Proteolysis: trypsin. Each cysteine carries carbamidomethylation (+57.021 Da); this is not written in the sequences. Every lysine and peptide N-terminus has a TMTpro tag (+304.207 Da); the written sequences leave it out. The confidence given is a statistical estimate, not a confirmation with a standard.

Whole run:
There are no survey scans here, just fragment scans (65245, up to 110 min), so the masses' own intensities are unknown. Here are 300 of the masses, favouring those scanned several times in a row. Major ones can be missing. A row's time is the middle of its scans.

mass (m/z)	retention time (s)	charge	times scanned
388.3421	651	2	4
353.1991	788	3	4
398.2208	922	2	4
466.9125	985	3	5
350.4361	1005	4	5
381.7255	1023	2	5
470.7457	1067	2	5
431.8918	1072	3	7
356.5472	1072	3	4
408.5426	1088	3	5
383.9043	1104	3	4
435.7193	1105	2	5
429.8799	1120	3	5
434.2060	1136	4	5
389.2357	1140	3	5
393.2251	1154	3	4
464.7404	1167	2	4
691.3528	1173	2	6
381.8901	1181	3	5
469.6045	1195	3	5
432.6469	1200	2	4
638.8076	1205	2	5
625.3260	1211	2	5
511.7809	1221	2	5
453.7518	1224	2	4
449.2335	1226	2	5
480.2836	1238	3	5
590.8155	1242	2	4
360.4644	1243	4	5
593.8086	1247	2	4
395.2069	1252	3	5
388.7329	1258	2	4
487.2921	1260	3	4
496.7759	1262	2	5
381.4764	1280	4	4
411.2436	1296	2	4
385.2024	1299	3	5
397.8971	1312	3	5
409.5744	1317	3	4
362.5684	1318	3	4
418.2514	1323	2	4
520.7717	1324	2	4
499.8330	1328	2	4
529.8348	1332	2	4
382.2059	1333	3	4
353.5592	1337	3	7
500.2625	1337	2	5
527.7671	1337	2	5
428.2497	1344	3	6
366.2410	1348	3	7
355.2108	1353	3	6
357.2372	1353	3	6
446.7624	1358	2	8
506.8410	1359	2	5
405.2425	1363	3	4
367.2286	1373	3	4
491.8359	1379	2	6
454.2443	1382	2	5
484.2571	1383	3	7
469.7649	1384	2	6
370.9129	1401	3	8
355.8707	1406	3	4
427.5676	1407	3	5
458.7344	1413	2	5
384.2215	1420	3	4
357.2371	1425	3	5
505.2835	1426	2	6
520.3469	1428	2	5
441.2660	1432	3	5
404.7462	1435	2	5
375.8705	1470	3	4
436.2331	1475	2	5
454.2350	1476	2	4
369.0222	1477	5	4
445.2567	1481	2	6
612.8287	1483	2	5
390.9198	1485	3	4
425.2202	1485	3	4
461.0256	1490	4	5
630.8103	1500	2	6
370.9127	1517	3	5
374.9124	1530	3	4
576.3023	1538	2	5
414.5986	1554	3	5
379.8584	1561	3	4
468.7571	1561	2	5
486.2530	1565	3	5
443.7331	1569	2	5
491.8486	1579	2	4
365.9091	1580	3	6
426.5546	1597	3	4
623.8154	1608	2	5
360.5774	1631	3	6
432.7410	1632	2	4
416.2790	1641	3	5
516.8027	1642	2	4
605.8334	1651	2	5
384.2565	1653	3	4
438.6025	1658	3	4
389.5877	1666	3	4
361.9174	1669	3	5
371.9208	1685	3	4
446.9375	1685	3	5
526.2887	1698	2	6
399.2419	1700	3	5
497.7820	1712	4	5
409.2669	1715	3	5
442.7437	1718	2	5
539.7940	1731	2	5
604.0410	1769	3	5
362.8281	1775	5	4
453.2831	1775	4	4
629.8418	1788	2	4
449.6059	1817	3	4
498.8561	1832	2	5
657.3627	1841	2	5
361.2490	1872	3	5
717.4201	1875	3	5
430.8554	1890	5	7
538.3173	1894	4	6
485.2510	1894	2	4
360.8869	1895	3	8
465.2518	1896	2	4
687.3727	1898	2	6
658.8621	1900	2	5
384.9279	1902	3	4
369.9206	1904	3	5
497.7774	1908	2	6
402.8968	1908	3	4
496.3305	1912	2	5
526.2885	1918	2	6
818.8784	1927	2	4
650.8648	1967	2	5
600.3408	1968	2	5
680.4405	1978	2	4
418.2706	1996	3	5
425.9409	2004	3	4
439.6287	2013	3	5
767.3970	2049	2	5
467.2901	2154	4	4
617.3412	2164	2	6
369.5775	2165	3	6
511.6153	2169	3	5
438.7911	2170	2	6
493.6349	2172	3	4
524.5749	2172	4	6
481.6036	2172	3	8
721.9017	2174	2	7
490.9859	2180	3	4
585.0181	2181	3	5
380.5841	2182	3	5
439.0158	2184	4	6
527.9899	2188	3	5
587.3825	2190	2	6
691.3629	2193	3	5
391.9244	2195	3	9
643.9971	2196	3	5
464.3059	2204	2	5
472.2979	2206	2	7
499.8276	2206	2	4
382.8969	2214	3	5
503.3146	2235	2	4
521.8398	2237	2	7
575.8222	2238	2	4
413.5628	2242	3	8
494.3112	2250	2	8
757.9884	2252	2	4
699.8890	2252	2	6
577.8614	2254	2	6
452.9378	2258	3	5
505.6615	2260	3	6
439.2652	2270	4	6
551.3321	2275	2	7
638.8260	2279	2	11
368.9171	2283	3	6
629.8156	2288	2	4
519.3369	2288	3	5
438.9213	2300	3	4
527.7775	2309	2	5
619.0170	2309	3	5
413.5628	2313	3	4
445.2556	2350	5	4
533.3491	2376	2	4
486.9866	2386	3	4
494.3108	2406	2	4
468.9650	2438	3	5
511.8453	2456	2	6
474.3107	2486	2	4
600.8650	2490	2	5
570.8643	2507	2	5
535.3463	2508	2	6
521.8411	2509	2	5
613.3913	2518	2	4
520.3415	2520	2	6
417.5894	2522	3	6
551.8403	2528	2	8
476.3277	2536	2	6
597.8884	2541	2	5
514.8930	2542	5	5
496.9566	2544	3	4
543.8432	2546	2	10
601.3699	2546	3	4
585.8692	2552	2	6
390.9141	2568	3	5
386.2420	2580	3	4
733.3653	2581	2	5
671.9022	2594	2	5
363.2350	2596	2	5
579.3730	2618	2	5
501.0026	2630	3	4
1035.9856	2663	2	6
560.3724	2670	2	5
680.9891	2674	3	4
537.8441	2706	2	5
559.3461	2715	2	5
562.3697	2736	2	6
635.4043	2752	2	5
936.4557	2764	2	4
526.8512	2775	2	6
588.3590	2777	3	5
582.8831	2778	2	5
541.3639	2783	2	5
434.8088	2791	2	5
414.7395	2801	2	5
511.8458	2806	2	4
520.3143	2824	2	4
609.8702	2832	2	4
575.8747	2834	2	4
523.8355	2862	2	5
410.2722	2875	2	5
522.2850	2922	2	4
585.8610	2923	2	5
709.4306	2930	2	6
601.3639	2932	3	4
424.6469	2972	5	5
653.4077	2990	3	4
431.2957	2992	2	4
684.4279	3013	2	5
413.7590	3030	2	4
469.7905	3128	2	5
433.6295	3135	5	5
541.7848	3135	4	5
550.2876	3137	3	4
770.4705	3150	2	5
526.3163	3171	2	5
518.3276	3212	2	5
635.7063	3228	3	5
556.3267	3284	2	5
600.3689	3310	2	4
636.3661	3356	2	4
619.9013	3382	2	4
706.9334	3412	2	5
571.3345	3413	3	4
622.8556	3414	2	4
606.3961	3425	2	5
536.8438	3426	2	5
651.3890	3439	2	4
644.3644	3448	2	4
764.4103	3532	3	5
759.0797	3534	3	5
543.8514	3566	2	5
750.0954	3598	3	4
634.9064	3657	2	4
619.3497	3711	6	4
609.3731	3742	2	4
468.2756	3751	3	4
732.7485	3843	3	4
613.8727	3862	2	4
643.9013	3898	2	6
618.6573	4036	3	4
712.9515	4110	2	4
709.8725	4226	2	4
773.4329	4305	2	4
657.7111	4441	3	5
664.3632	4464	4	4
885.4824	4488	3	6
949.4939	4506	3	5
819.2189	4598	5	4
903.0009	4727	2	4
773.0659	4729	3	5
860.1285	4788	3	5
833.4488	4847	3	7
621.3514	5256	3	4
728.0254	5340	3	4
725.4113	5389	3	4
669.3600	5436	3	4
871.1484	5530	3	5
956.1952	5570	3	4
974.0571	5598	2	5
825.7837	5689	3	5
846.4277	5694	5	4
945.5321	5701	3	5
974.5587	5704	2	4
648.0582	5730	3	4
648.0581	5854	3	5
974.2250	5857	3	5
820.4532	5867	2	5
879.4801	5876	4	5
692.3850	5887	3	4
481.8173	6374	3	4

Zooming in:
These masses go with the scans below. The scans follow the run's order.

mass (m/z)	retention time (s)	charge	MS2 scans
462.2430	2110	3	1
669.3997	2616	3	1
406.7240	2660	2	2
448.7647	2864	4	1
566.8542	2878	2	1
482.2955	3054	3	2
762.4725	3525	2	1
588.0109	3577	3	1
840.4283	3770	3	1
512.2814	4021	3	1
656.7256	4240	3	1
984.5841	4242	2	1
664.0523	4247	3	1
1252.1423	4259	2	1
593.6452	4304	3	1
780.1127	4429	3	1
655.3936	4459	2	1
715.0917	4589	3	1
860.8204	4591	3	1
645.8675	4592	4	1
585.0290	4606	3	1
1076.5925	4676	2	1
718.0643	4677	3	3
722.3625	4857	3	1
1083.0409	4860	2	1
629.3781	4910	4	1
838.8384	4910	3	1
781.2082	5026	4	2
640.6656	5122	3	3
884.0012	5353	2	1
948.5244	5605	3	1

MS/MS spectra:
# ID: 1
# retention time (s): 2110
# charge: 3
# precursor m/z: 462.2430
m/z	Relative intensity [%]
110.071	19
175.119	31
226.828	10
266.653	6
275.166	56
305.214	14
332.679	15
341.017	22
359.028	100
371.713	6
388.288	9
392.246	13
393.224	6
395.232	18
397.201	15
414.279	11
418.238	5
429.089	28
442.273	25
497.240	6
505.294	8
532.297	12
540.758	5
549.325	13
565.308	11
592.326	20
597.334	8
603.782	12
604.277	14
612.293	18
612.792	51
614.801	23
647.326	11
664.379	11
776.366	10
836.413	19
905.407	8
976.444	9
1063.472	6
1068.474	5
Suggested sequence: SAEEDAFRR - very high
Labelled peaks: y(1)+ = 175.119, y(4)+ = 549.325, y(4)++ = 275.166, y(5)++ = 332.679, y(6)++ = 397.201, y(8)++ = 497.240, b(1)+ = 392.246, b(3)+ = 592.326, y(4)-NH3+ = 532.297, y(4)-NH3++ = 266.653, y(5)-NH3+ = 647.326, y(6)-NH3+ = 776.366, y(7)-NH3+ = 905.407, y(8)-NH3+ = 976.444, tag ion = 305.214

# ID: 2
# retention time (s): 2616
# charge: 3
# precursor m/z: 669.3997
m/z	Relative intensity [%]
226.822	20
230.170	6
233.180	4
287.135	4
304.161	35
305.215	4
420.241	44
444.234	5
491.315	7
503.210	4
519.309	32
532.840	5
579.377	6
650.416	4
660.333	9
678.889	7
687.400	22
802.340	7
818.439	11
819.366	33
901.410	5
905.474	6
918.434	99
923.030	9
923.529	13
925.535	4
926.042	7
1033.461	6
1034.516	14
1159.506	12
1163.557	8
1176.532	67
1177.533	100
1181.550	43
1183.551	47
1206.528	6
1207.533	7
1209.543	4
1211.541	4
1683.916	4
Suggested sequence: KQQAYEAAGK - high
Labelled peaks: y(3)+ = 579.377, y(4)+ = 650.416, b(4)++ = 532.840, b(6)++ = 678.889, y(2)-NH3+ = 491.315, tag ion = 305.215
Probable second peptide in the scan: DVPAMSEER (2+, m/z 669.34): y(2)+ = 304.161, b(2)+ = 519.309, b(4)+ = 687.400, b(5)+ = 818.439, y(7)+ = 819.366, b(6)+ = 905.474, y(8)+ = 918.434, b(7)+ = 1034.516, b(8)+ = 1163.557

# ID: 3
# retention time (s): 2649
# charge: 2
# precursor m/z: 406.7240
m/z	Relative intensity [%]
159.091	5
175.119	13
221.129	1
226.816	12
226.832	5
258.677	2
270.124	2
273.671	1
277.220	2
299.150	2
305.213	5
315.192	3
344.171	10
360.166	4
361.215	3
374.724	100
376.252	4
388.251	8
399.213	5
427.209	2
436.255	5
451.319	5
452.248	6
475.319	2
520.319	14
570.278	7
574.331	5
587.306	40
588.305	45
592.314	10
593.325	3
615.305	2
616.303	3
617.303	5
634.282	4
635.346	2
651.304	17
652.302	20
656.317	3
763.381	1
Suggested sequence: unidentified

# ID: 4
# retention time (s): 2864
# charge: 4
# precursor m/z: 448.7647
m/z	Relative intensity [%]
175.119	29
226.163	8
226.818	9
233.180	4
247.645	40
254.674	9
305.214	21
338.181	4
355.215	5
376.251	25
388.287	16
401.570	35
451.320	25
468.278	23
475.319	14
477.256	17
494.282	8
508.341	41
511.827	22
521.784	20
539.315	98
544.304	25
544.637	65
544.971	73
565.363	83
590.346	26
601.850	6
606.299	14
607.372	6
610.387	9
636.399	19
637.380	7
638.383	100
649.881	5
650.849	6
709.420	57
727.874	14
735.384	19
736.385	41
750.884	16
Suggested sequence: AVDKFEYRR - very high
Labelled peaks: y(1)+ = 175.119, y(3)+ = 494.282, y(3)++ = 247.645, y(6)++ = 601.850, y(6)+++ = 401.570, b(1)+ = 376.251, b(2)+ = 475.319, b(3)+ = 590.346, b(4)++ = 511.827, b(6)++ = 649.881, y(3)-NH3+ = 477.256, y(4)-NH3+ = 606.299, y(7)-NH3++ = 650.849, tag ion = 305.214
Probable second peptide in the scan: YAVAAGGK (3+, m/z 448.94): y(1)+ = 451.320, y(2)+ = 508.341, b(2)+ = 539.315, y(3)+ = 565.363, y(4)+ = 636.399, b(3)+ = 638.383, b(4)+ = 709.420

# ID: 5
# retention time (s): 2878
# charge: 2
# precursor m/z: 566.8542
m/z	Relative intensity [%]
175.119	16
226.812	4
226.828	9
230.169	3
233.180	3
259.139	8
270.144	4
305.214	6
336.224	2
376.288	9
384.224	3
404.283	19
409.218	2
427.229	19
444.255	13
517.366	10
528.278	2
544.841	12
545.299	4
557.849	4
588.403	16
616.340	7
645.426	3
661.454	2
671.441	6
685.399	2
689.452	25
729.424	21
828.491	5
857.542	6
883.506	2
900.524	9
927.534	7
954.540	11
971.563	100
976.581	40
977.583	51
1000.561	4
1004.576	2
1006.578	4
Suggested sequence: VLATPATR - very high
Labelled peaks: y(1)+ = 175.119, y(4)+ = 444.255, y(5)+ = 545.299, y(6)+ = 616.340, y(7)+ = 729.424, b(1)+ = 404.283, b(2)+ = 517.366, b(3)+ = 588.403, b(4)+ = 689.452, b(6)+ = 857.542, y(2)-NH3+ = 259.139, y(4)-NH3+ = 427.229, y(5)-NH3+ = 528.278, b(4)-H2O+ = 671.441, a(1)+ = 376.288, a(4)+ = 661.454, parent-H2O++ = 557.849, ATP internal = 270.144, tag ion = 305.214

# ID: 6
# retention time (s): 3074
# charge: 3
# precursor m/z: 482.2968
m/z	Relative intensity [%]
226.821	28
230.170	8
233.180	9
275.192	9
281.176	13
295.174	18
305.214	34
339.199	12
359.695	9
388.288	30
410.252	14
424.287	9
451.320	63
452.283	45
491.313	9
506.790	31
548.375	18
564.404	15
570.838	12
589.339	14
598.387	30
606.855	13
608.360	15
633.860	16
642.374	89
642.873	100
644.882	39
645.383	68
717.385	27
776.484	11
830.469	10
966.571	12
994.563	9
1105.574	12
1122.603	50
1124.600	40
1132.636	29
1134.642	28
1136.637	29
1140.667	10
Suggested sequence: RSEGLFK - high
Labelled peaks: y(1)+ = 451.320, y(2)+ = 598.387, b(3)++ = 339.199, b(6)+ = 994.563, y(6)-H2O+ = 966.571, b(4)-NH3+ = 717.385, b(5)-NH3+ = 830.469, tag ion = 305.214

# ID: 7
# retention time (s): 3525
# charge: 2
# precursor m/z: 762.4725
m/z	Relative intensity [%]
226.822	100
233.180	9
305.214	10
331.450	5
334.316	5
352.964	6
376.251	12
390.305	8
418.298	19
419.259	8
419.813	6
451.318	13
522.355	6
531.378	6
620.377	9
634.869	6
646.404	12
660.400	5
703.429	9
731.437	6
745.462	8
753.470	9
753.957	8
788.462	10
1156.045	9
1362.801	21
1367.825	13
Suggested sequence: unidentified

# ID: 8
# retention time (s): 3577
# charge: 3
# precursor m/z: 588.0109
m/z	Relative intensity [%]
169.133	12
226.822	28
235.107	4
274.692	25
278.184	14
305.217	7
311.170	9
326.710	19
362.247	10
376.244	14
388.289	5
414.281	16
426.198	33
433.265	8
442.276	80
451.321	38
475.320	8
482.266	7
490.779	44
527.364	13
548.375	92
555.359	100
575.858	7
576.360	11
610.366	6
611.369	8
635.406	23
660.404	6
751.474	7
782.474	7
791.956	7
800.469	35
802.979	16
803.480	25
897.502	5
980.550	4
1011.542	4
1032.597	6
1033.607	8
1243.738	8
Suggested sequence: HLPVNDFSPK - very high
Labelled peaks: y(1)+ = 451.321, y(2)+ = 548.375, y(2)++ = 274.692, y(3)+ = 635.406, y(4)+ = 782.474, y(5)+ = 897.502, y(6)+ = 1011.542, b(1)+ = 442.276, b(2)+ = 555.359, b(2)++ = 278.184, b(3)++ = 326.710, b(4)+ = 751.474, b(4)++ = 376.244, b(5)++ = 433.265, b(6)+ = 980.550, b(6)++ = 490.779, b(6)-NH3++ = 482.266, a(1)+ = 414.281, a(2)+ = 527.364, FS internal = 235.107, PVN internal = 311.170, PVND internal = 426.198, tag ion = 305.217

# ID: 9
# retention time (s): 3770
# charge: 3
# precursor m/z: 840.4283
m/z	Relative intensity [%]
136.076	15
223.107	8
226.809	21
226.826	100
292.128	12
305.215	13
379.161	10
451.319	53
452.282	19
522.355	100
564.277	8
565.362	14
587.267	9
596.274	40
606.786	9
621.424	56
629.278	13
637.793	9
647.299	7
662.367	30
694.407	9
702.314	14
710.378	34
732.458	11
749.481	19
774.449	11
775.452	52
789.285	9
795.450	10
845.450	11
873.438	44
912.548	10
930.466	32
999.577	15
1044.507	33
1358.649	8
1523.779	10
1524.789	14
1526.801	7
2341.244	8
Suggested sequence: FSGNYGNM(ox)TEVSYQVAK - very high
Labelled peaks: y(1)+ = 451.319, y(2)+ = 522.355, y(3)+ = 621.424, y(4)+ = 749.481, y(5)+ = 912.548, y(6)+ = 999.577, b(1)+ = 452.282, b(4)+ = 710.378, b(5)+ = 873.438, b(6)+ = 930.466, b(7)+ = 1044.507, y(4)-NH3+ = 732.458, a(5)+ = 845.450, YQ internal = 292.128, SYQ internal = 379.161, imm Y = 136.076, tag ion = 305.215

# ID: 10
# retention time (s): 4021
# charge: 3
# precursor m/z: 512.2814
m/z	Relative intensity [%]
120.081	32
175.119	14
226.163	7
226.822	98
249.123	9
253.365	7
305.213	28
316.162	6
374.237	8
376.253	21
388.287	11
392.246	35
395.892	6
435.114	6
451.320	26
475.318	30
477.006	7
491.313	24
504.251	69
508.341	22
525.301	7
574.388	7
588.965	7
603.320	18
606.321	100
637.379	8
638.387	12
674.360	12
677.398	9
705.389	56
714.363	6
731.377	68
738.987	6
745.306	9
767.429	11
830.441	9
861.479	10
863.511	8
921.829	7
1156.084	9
Suggested sequence: WDVVGAVGNTGR - very high
Labelled peaks: y(1)+ = 175.119, y(5)+ = 504.251, y(6)+ = 603.320, y(7)+ = 674.360, y(8)+ = 731.377, y(9)+ = 830.441, b(2)+ = 606.321, b(3)+ = 705.389, b(5)+ = 861.479, y(3)-NH3+ = 316.162, a(3)+ = 677.398, tag ion = 305.213

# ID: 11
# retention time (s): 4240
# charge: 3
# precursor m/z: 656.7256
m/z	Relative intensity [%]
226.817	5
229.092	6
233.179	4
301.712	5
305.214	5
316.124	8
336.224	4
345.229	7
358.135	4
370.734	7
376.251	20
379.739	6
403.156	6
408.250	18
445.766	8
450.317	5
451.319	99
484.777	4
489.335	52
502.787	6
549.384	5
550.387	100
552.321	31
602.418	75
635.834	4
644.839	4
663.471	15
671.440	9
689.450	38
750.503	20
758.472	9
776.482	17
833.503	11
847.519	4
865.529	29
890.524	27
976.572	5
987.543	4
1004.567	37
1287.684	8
Suggested sequence: AIISSGGNVDSLVK - very high
Labelled peaks: y(1)+ = 451.319, y(2)+ = 550.387, y(3)+ = 663.471, y(4)+ = 750.503, y(5)+ = 865.529, b(1)+ = 376.251, b(2)+ = 489.335, b(3)+ = 602.418, b(4)+ = 689.450, b(5)+ = 776.482, b(6)+ = 833.503, b(7)+ = 890.524, b(8)+ = 1004.567, y(5)-H2O+ = 847.519, b(4)-H2O+ = 671.440, b(5)-H2O+ = 758.472, b(8)-NH3+ = 987.543, b(11)-H2O+ = 1287.684, a(8)+ = 976.572, GGN internal = 229.092, SGGN internal = 316.124, tag ion = 305.214

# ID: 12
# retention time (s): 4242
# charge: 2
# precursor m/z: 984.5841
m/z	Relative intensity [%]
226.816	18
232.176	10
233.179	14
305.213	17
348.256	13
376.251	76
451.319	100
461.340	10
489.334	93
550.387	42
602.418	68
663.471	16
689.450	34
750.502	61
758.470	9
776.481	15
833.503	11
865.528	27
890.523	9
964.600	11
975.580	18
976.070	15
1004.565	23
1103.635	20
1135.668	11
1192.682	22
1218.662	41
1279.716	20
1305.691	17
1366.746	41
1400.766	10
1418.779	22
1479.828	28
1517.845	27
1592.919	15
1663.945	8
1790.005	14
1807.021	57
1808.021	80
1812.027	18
The same neutral mass as scan 11, at another charge and at about the same time. The peaks in common include scan 11's b(6)+, b(7)+, b(8)+, y(1)+, y(2)+, y(3)+, y(4)+ and y(5)+.
Suggested sequence: AIISSGGNVDSLVK - very high
Labelled peaks: y(1)+ = 451.319, y(2)+ = 550.387, y(3)+ = 663.471, y(4)+ = 750.502, y(5)+ = 865.528, y(6)+ = 964.600, y(8)+ = 1135.668, y(9)+ = 1192.682, y(10)+ = 1279.716, y(11)+ = 1366.746, y(12)+ = 1479.828, y(13)+ = 1592.919, b(1)+ = 376.251, b(2)+ = 489.334, b(3)+ = 602.418, b(4)+ = 689.450, b(5)+ = 776.481, b(6)+ = 833.503, b(7)+ = 890.523, b(8)+ = 1004.565, b(9)+ = 1103.635, b(10)+ = 1218.662, b(11)+ = 1305.691, b(12)+ = 1418.779, b(13)+ = 1517.845, b(5)-H2O+ = 758.470, b(12)-H2O+ = 1400.766, a(1)+ = 348.256, a(2)+ = 461.340, parent-H2O++ = 975.580, parent-NH3++ = 976.070, tag ion = 305.213

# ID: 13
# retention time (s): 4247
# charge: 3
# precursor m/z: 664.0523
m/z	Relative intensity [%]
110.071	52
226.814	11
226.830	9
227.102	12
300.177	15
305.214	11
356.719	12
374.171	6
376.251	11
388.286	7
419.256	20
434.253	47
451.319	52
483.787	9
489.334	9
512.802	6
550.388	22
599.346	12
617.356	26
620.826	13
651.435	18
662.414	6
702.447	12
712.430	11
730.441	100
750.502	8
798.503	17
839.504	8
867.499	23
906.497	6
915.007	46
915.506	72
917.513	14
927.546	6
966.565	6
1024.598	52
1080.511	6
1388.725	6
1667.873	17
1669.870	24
Suggested sequence: NPTLHVPEFTVK - high
Labelled peaks: y(1)+ = 451.319, y(2)+ = 550.388, y(3)+ = 651.435, y(4)+ = 798.503, y(5)+ = 927.546, y(6)+ = 1024.598, y(6)++ = 512.802, b(1)+ = 419.256, b(3)+ = 617.356, b(4)+ = 730.441, b(5)+ = 867.499, b(5)++ = 434.253, b(6)+ = 966.565, b(6)++ = 483.787, b(3)-H2O+ = 599.346, b(4)-H2O+ = 712.430, a(4)+ = 702.447, a(5)+ = 839.504, PE internal = 227.102, PEF internal = 374.171, imm H = 110.071, tag ion = 305.214

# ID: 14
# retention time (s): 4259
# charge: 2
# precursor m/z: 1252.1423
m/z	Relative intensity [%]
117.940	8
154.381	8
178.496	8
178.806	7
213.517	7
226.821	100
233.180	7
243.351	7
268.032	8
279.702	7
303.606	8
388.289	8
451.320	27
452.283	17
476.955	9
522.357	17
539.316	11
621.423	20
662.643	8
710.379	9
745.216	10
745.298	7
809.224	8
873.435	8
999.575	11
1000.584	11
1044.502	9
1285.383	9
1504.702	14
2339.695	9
Against scan 9, this peptide measures about 15.99 Da lighter. Shared peaks include that scan's b(1)+, b(4)+, b(5)+, b(7)+, y(1)+, y(2)+, y(3)+ and y(6)+.
Suggested sequence: FSGNYGNMTEVSYQVAK - very high
Labelled peaks: y(1)+ = 451.320, y(2)+ = 522.357, y(3)+ = 621.423, y(6)+ = 999.575, b(1)+ = 452.283, b(2)+ = 539.316, b(4)+ = 710.379, b(5)+ = 873.435, b(7)+ = 1044.502, b(11)+ = 1504.702, y(6)+ M+1 = 1000.584

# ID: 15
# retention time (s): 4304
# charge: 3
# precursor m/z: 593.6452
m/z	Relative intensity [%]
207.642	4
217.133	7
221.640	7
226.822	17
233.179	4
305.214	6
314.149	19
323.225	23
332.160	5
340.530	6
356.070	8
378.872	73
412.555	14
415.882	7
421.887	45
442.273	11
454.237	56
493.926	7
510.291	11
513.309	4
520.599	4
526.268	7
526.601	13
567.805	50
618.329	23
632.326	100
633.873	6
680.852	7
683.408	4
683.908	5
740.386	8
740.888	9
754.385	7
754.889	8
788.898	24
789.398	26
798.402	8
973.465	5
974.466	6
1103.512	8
Suggested sequence: no reliable match

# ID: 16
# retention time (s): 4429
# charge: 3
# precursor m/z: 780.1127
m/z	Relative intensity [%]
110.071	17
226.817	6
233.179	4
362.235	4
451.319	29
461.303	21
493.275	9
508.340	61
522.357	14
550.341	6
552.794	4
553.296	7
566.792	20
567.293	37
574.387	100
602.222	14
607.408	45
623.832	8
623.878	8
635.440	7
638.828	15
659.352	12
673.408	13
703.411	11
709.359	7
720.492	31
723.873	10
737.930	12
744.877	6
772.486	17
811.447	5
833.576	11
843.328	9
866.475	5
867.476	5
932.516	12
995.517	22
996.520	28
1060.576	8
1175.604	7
Suggested sequence: GVLPTCQDTGTAIIVGK - very high
Labelled peaks: y(1)+ = 451.319, y(2)+ = 508.340, y(3)+ = 607.408, y(4)+ = 720.492, y(5)+ = 833.576, b(1)+ = 362.235, b(2)+ = 461.303, b(3)+ = 574.387, b(5)+ = 772.486, b(6)+ = 932.516, b(7)+ = 1060.576, b(8)+ = 1175.604, PTCQD internal = 602.222

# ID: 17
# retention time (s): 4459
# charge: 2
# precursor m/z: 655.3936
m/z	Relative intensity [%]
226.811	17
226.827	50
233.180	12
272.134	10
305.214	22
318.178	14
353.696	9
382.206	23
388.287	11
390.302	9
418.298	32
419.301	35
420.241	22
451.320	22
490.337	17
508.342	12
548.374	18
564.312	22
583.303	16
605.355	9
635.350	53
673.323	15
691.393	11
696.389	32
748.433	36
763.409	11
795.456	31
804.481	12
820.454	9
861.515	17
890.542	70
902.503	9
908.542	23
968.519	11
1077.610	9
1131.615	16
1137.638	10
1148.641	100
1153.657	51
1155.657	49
Suggested sequence: DYIVLLNR - very high
Labelled peaks: y(7)+ = 890.542, b(1)+ = 420.241, b(2)+ = 583.303, b(3)+ = 696.389, b(4)+ = 795.456, b(5)+ = 908.542, y(2)-NH3+ = 272.134, tag ion = 305.214

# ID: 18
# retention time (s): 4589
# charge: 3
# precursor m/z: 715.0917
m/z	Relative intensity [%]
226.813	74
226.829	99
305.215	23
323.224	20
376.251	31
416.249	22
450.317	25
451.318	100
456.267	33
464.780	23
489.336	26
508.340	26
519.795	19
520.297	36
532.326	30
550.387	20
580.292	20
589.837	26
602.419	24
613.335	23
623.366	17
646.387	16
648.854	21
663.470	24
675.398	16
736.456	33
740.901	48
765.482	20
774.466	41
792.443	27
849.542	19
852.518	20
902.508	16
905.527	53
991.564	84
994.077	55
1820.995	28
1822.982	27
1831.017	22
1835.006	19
Suggested sequence: ALLYSIN(deam)REDLVK - very high
Labelled peaks: y(1)+ = 451.318, y(2)+ = 550.387, y(3)+ = 663.470, y(6)++ = 532.326, y(7)++ = 589.837, y(8)++ = 646.387, b(1)+ = 376.251, b(2)+ = 489.336, b(3)+ = 602.419, b(4)+ = 765.482, b(5)+ = 852.518, b(10)++ = 740.901, tag ion = 305.215

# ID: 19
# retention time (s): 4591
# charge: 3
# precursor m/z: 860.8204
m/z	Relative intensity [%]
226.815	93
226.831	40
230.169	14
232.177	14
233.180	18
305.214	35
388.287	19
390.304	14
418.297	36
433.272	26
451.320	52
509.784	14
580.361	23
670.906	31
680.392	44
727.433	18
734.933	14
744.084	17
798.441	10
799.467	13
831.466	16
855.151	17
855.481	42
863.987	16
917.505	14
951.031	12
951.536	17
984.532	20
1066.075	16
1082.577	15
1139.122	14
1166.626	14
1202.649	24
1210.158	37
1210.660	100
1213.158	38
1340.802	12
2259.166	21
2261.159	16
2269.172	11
Suggested sequence: LFDLKDQQEQFEK - very high
Labelled peaks: y(1)+ = 451.320, y(2)+ = 580.361, y(3)+ = 727.433, y(4)+ = 855.481, y(5)+ = 984.532, y(10)++ = 951.031, b(1)+ = 418.297, b(3)+ = 680.392, b(6)+ = 1340.802, b(6)++ = 670.906, b(7)++ = 734.933, a(1)+ = 390.304, parent-NH3+++ = 855.151, tag ion = 305.214, y(10)++ M+1 = 951.536

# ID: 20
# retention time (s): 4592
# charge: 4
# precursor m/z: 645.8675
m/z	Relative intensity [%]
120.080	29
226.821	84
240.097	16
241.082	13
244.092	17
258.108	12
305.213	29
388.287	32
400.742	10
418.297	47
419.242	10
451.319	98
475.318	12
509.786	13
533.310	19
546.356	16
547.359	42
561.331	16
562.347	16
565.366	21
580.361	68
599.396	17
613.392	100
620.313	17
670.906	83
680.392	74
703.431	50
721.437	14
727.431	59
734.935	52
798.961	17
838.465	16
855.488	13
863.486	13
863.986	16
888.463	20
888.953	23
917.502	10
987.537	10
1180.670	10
Same neutral mass as scan 19, in a different charge state and at about the same time. Recurring here: scan 19's b(1)+, b(3)+, b(6)++, b(7)++, y(1)+, y(2)+, y(3)+ and y(4)+.
Suggested sequence: LFDLKDQQEQFEK - very high
Labelled peaks: y(1)+ = 451.319, y(2)+ = 580.361, y(3)+ = 727.431, y(4)+ = 855.488, b(1)+ = 418.297, b(2)+ = 565.366, b(3)+ = 680.392, b(5)++ = 613.392, b(6)++ = 670.906, b(7)++ = 734.935, b(8)++ = 798.961, b(9)++ = 863.486, y(2)-H2O+ = 562.347, y(4)-NH3+ = 838.465, y(4)-H2O++ = 419.242, b(2)-H2O+ = 547.359, QE-H2O internal = 240.097, DQ internal = 244.092, QE internal = 258.108, imm F = 120.080, tag ion = 305.213, b(9)++ M+1 = 863.986

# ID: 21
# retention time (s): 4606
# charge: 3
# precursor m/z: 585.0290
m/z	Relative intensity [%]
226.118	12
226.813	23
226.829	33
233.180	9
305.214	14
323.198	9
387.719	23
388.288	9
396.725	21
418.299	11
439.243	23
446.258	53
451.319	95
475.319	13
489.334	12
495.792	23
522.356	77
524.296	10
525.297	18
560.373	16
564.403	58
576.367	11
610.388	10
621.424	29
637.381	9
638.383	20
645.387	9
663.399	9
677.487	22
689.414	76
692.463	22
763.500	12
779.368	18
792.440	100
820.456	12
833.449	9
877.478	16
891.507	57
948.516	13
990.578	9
Suggested sequence: GLTSEVVAAVAK - very high
Labelled peaks: y(1)+ = 451.319, y(2)+ = 522.356, y(3)+ = 621.424, y(4)+ = 692.463, y(5)+ = 763.500, b(2)+ = 475.319, b(3)+ = 576.367, b(4)+ = 663.399, b(5)+ = 792.440, b(6)+ = 891.507, b(7)+ = 990.578, b(4)-H2O+ = 645.387, tag ion = 305.214

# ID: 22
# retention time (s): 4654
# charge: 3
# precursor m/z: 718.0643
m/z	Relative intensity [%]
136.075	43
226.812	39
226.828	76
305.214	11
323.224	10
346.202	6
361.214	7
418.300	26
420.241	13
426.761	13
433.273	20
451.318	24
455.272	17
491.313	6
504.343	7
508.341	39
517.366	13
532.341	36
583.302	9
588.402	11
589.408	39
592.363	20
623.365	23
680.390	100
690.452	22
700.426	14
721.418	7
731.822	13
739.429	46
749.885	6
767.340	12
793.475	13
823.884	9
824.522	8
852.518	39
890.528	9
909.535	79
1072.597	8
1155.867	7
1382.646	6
Suggested sequence: SVTFLGYEGTIGDGK - very high
Labelled peaks: y(1)+ = 451.318, y(2)+ = 508.341, y(3)+ = 623.365, y(4)+ = 680.390, y(5)+ = 793.475, b(2)+ = 491.313, b(3)+ = 592.363, b(4)+ = 739.429, b(5)+ = 852.518, b(6)+ = 909.535, b(7)+ = 1072.597, b(4)-H2O+ = 721.418, a(5)+ = 824.522, imm Y = 136.075, tag ion = 305.214

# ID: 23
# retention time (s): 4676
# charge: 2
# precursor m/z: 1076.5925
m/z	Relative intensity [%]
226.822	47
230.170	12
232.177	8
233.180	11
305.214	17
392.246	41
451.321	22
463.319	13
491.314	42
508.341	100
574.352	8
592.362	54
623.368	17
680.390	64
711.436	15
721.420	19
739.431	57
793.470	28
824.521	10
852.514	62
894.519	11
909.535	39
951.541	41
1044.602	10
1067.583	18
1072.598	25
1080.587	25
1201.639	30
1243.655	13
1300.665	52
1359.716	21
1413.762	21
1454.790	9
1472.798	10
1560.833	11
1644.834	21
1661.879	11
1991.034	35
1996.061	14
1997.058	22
Same neutral mass as scan 22, in a different charge state and at about the same time. The peaks in common include that scan's b(5)+, b(6)+, b(7)+, y(1)+, y(2)+, y(3)+, y(4)+ and y(5)+.
Suggested sequence: SVTFLGYEGTIGDGK - very high
Labelled peaks: y(1)+ = 451.321, y(2)+ = 508.341, y(3)+ = 623.368, y(4)+ = 680.390, y(5)+ = 793.470, y(6)+ = 894.519, y(7)+ = 951.541, y(8)+ = 1080.587, y(9)+ = 1243.655, y(10)+ = 1300.665, y(11)+ = 1413.762, y(12)+ = 1560.833, y(13)+ = 1661.879, b(1)+ = 392.246, b(2)+ = 491.314, b(3)+ = 592.362, b(4)+ = 739.431, b(5)+ = 852.514, b(6)+ = 909.535, b(7)+ = 1072.598, b(8)+ = 1201.639, b(10)+ = 1359.716, b(11)+ = 1472.798, b(13)+ = 1644.834, b(3)-H2O+ = 574.352, b(4)-H2O+ = 721.420, b(11)-H2O+ = 1454.790, a(2)+ = 463.319, a(4)+ = 711.436, a(5)+ = 824.521, a(7)+ = 1044.602, parent-H2O++ = 1067.583, tag ion = 305.214

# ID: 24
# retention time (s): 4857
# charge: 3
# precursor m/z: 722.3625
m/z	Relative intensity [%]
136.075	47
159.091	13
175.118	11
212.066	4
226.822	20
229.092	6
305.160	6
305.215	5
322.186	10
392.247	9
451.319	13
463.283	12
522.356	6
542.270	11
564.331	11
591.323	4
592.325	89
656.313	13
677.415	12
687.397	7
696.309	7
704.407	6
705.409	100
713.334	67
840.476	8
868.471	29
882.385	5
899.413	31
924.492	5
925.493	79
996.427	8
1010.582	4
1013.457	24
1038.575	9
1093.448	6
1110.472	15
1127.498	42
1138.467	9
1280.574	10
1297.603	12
Suggested sequence: SAELYGINNWGNGYFR - very high
Labelled peaks: y(1)+ = 175.118, y(2)+ = 322.186, y(4)+ = 542.270, y(5)+ = 656.313, y(6)+ = 713.334, y(7)+ = 899.413, y(8)+ = 1013.457, y(9)+ = 1127.498, y(11)+ = 1297.603, b(1)+ = 392.247, b(2)+ = 463.283, b(3)+ = 592.325, b(4)+ = 705.409, b(5)+ = 868.471, b(6)+ = 925.493, b(7)+ = 1038.575, y(2)-NH3+ = 305.160, y(6)-NH3+ = 696.309, y(7)-NH3+ = 882.385, y(8)-NH3+ = 996.427, y(9)-NH3+ = 1110.472, y(11)-NH3+ = 1280.574, b(4)-H2O+ = 687.397, a(3)+ = 564.331, a(4)+ = 677.415, a(5)+ = 840.476, a(7)+ = 1010.582, NN internal = 229.092, imm Y = 136.075, imm W = 159.091, tag ion = 305.215

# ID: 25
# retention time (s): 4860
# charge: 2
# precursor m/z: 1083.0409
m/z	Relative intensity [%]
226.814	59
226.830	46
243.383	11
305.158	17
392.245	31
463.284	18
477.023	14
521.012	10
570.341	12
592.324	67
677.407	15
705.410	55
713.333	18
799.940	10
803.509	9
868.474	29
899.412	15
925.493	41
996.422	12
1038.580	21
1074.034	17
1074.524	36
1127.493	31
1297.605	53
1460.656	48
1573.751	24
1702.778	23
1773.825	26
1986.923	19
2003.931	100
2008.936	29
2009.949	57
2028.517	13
The same neutral mass as scan 24, at another charge and at about the same time. The peaks in common include that scan's b(4)+, b(5)+, b(6)+, b(7)+, y(6)+, y(7)+, y(9)+ and y(11)+.
Suggested sequence: SAELYGINNWGNGYFR - very high
Labelled peaks: y(6)+ = 713.333, y(7)+ = 899.412, y(9)+ = 1127.493, y(11)+ = 1297.605, y(12)+ = 1460.656, y(13)+ = 1573.751, y(14)+ = 1702.778, y(15)+ = 1773.825, b(1)+ = 392.245, b(2)+ = 463.284, b(3)+ = 592.324, b(4)+ = 705.410, b(5)+ = 868.474, b(6)+ = 925.493, b(7)+ = 1038.580, y(2)-NH3+ = 305.158, y(8)-NH3+ = 996.422, parent-H2O++ = 1074.034, parent-NH3++ = 1074.524

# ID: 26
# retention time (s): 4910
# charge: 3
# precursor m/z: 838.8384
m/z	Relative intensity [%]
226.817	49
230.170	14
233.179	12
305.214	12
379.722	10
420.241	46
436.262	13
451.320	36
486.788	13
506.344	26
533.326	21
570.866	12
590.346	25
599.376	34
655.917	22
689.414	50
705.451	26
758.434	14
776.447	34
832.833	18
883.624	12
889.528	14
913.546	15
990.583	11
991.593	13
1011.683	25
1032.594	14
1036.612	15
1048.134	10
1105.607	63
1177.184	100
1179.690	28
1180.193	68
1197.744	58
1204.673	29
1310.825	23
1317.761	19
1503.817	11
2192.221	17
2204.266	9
Suggested sequence: DLGVSLTDVIGEGAKK - very high
Labelled peaks: y(1)+ = 451.320, y(2)+ = 883.624, y(4)+ = 1011.683, y(4)++ = 506.344, y(5)++ = 570.866, y(6)+ = 1197.744, y(6)++ = 599.376, y(7)+ = 1310.825, y(7)++ = 655.917, y(8)++ = 705.451, y(12)++ = 913.546, y(14)++ = 991.593, y(15)++ = 1048.134, b(1)+ = 420.241, b(2)+ = 533.326, b(3)+ = 590.346, b(4)+ = 689.414, b(5)+ = 776.447, b(6)+ = 889.528, b(7)+ = 990.583, b(8)+ = 1105.607, b(9)+ = 1204.673, b(10)+ = 1317.761, b(12)+ = 1503.817, b(15)++ = 1032.594, b(5)-H2O+ = 758.434, parent-H2O+++ = 832.833, tag ion = 305.214

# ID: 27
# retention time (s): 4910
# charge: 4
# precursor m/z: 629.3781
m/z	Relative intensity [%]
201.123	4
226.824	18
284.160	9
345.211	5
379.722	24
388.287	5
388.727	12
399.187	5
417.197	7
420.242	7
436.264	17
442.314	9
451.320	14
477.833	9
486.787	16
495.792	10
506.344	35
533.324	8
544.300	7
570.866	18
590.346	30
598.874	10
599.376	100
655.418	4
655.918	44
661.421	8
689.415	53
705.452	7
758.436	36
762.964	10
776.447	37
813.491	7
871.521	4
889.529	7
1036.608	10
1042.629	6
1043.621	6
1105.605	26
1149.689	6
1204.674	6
Same neutral mass as scan 26, in a different charge state and at about the same time. The peaks in common include that scan's b(8)+, b(9)+, y(1)+, y(4)++, y(5)++, y(6)++, y(7)++ and y(8)++.
Suggested sequence: DLGVSLTDVIGEGAKK - very high
Labelled peaks: y(1)+ = 451.320, y(2)++ = 442.314, y(3)++ = 477.833, y(4)++ = 506.344, y(5)++ = 570.866, y(6)++ = 599.376, y(7)++ = 655.918, y(8)++ = 705.452, y(9)++ = 762.964, y(10)++ = 813.491, b(1)+ = 420.242, b(2)+ = 533.324, b(3)+ = 590.346, b(4)+ = 689.415, b(5)+ = 776.447, b(6)+ = 889.529, b(8)+ = 1105.605, b(9)+ = 1204.674, b(5)-H2O+ = 758.436, b(6)-H2O+ = 871.521, a(4)+ = 661.421, SL internal = 201.123, SLTD internal = 417.197

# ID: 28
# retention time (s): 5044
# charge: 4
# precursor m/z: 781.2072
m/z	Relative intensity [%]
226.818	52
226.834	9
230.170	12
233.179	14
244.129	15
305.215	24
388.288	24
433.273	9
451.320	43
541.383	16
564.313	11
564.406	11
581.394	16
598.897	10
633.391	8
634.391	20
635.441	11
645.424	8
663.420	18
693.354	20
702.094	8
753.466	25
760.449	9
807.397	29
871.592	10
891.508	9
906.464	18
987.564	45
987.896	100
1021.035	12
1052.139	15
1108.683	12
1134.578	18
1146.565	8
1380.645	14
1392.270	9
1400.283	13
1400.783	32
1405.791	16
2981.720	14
Suggested sequence: GAMENVIDMDLKDVVKK - very high
Labelled peaks: y(1)+ = 451.320, y(4)++ = 541.383, y(5)++ = 598.897, y(7)++ = 871.592, y(7)+++ = 581.394, y(9)+++ = 663.420, y(10)++ = 1052.139, y(11)++ = 1108.683, b(2)+ = 433.273, b(3)+ = 564.313, b(4)+ = 693.354, b(5)+ = 807.397, b(6)+ = 906.464, b(8)+ = 1134.578, b(10)+ = 1380.645, b(13)++ = 1021.035, tag ion = 305.215

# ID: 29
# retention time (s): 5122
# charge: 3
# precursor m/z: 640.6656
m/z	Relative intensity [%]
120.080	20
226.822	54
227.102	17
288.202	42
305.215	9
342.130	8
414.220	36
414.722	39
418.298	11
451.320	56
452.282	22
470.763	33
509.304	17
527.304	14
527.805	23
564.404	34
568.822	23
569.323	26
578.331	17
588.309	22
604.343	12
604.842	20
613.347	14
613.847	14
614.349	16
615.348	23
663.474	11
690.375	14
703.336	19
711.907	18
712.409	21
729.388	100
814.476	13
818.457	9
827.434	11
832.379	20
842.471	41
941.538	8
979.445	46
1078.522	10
Suggested sequence: FYNLVFEN(deam)QGDLR - very high
Labelled peaks: y(2)+ = 288.202, y(5)+ = 588.309, y(6)+ = 703.336, y(7)+ = 832.379, y(8)+ = 979.445, y(9)+ = 1078.522, b(1)+ = 452.282, b(2)+ = 615.348, b(3)+ = 729.388, b(4)+ = 842.471, b(5)+ = 941.538, a(4)+ = 814.476, imm F = 120.080, tag ion = 305.215

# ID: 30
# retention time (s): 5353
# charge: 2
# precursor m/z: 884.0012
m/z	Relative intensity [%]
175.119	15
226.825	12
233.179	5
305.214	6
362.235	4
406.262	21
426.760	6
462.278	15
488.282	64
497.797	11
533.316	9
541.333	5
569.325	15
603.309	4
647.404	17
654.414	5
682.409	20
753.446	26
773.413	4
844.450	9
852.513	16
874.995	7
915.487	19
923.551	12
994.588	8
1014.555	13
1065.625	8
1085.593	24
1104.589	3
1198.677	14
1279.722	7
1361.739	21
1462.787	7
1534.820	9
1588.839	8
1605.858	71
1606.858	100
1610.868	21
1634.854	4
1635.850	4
Suggested sequence: TYLAVAAAVDALER - very high
Labelled peaks: y(1)+ = 175.119, y(4)+ = 488.282, y(5)+ = 603.309, y(7)+ = 773.413, y(8)+ = 844.450, y(9)+ = 915.487, y(10)+ = 1014.555, y(11)+ = 1085.593, y(12)+ = 1198.677, y(13)+ = 1361.739, b(1)+ = 406.262, b(2)+ = 569.325, b(3)+ = 682.409, b(4)+ = 753.446, b(5)+ = 852.513, b(6)+ = 923.551, b(7)+ = 994.588, b(8)+ = 1065.625, b(10)+ = 1279.722, a(2)+ = 541.333, a(3)+ = 654.414, parent-H2O++ = 874.995, tag ion = 305.214

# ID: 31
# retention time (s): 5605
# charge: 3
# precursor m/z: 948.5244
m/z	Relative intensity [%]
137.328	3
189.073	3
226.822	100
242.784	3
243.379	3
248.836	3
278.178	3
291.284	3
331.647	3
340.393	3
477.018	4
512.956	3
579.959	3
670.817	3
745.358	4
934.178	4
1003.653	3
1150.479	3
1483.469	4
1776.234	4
Suggested sequence: none found

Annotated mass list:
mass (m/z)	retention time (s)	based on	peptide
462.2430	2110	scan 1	SAEEDAFRR
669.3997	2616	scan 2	KQQAYEAAGK
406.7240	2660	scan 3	not assigned
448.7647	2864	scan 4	AVDKFEYRR
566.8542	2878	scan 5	VLATPATR
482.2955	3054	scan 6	RSEGLFK
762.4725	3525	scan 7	not assigned
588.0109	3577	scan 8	HLPVNDFSPK
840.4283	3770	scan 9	FSGNYGNM(ox)TEVSYQVAK
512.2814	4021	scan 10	WDVVGAVGNTGR
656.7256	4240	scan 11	AIISSGGNVDSLVK
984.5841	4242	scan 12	AIISSGGNVDSLVK
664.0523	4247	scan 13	NPTLHVPEFTVK
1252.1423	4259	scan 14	FSGNYGNMTEVSYQVAK
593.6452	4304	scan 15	not assigned
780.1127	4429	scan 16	GVLPTCQDTGTAIIVGK
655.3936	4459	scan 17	DYIVLLNR
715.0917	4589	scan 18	ALLYSIN(deam)REDLVK
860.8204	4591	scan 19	LFDLKDQQEQFEK
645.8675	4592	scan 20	LFDLKDQQEQFEK
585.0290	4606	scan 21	GLTSEVVAAVAK
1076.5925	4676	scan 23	SVTFLGYEGTIGDGK
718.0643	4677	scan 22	SVTFLGYEGTIGDGK
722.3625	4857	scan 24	SAELYGINNWGNGYFR
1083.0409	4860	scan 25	SAELYGINNWGNGYFR
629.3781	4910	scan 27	DLGVSLTDVIGEGAKK
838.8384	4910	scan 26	DLGVSLTDVIGEGAKK
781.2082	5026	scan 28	GAMENVIDMDLKDVVKK
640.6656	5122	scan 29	FYNLVFEN(deam)QGDLR
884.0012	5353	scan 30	TYLAVAAAVDALER
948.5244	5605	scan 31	not assigned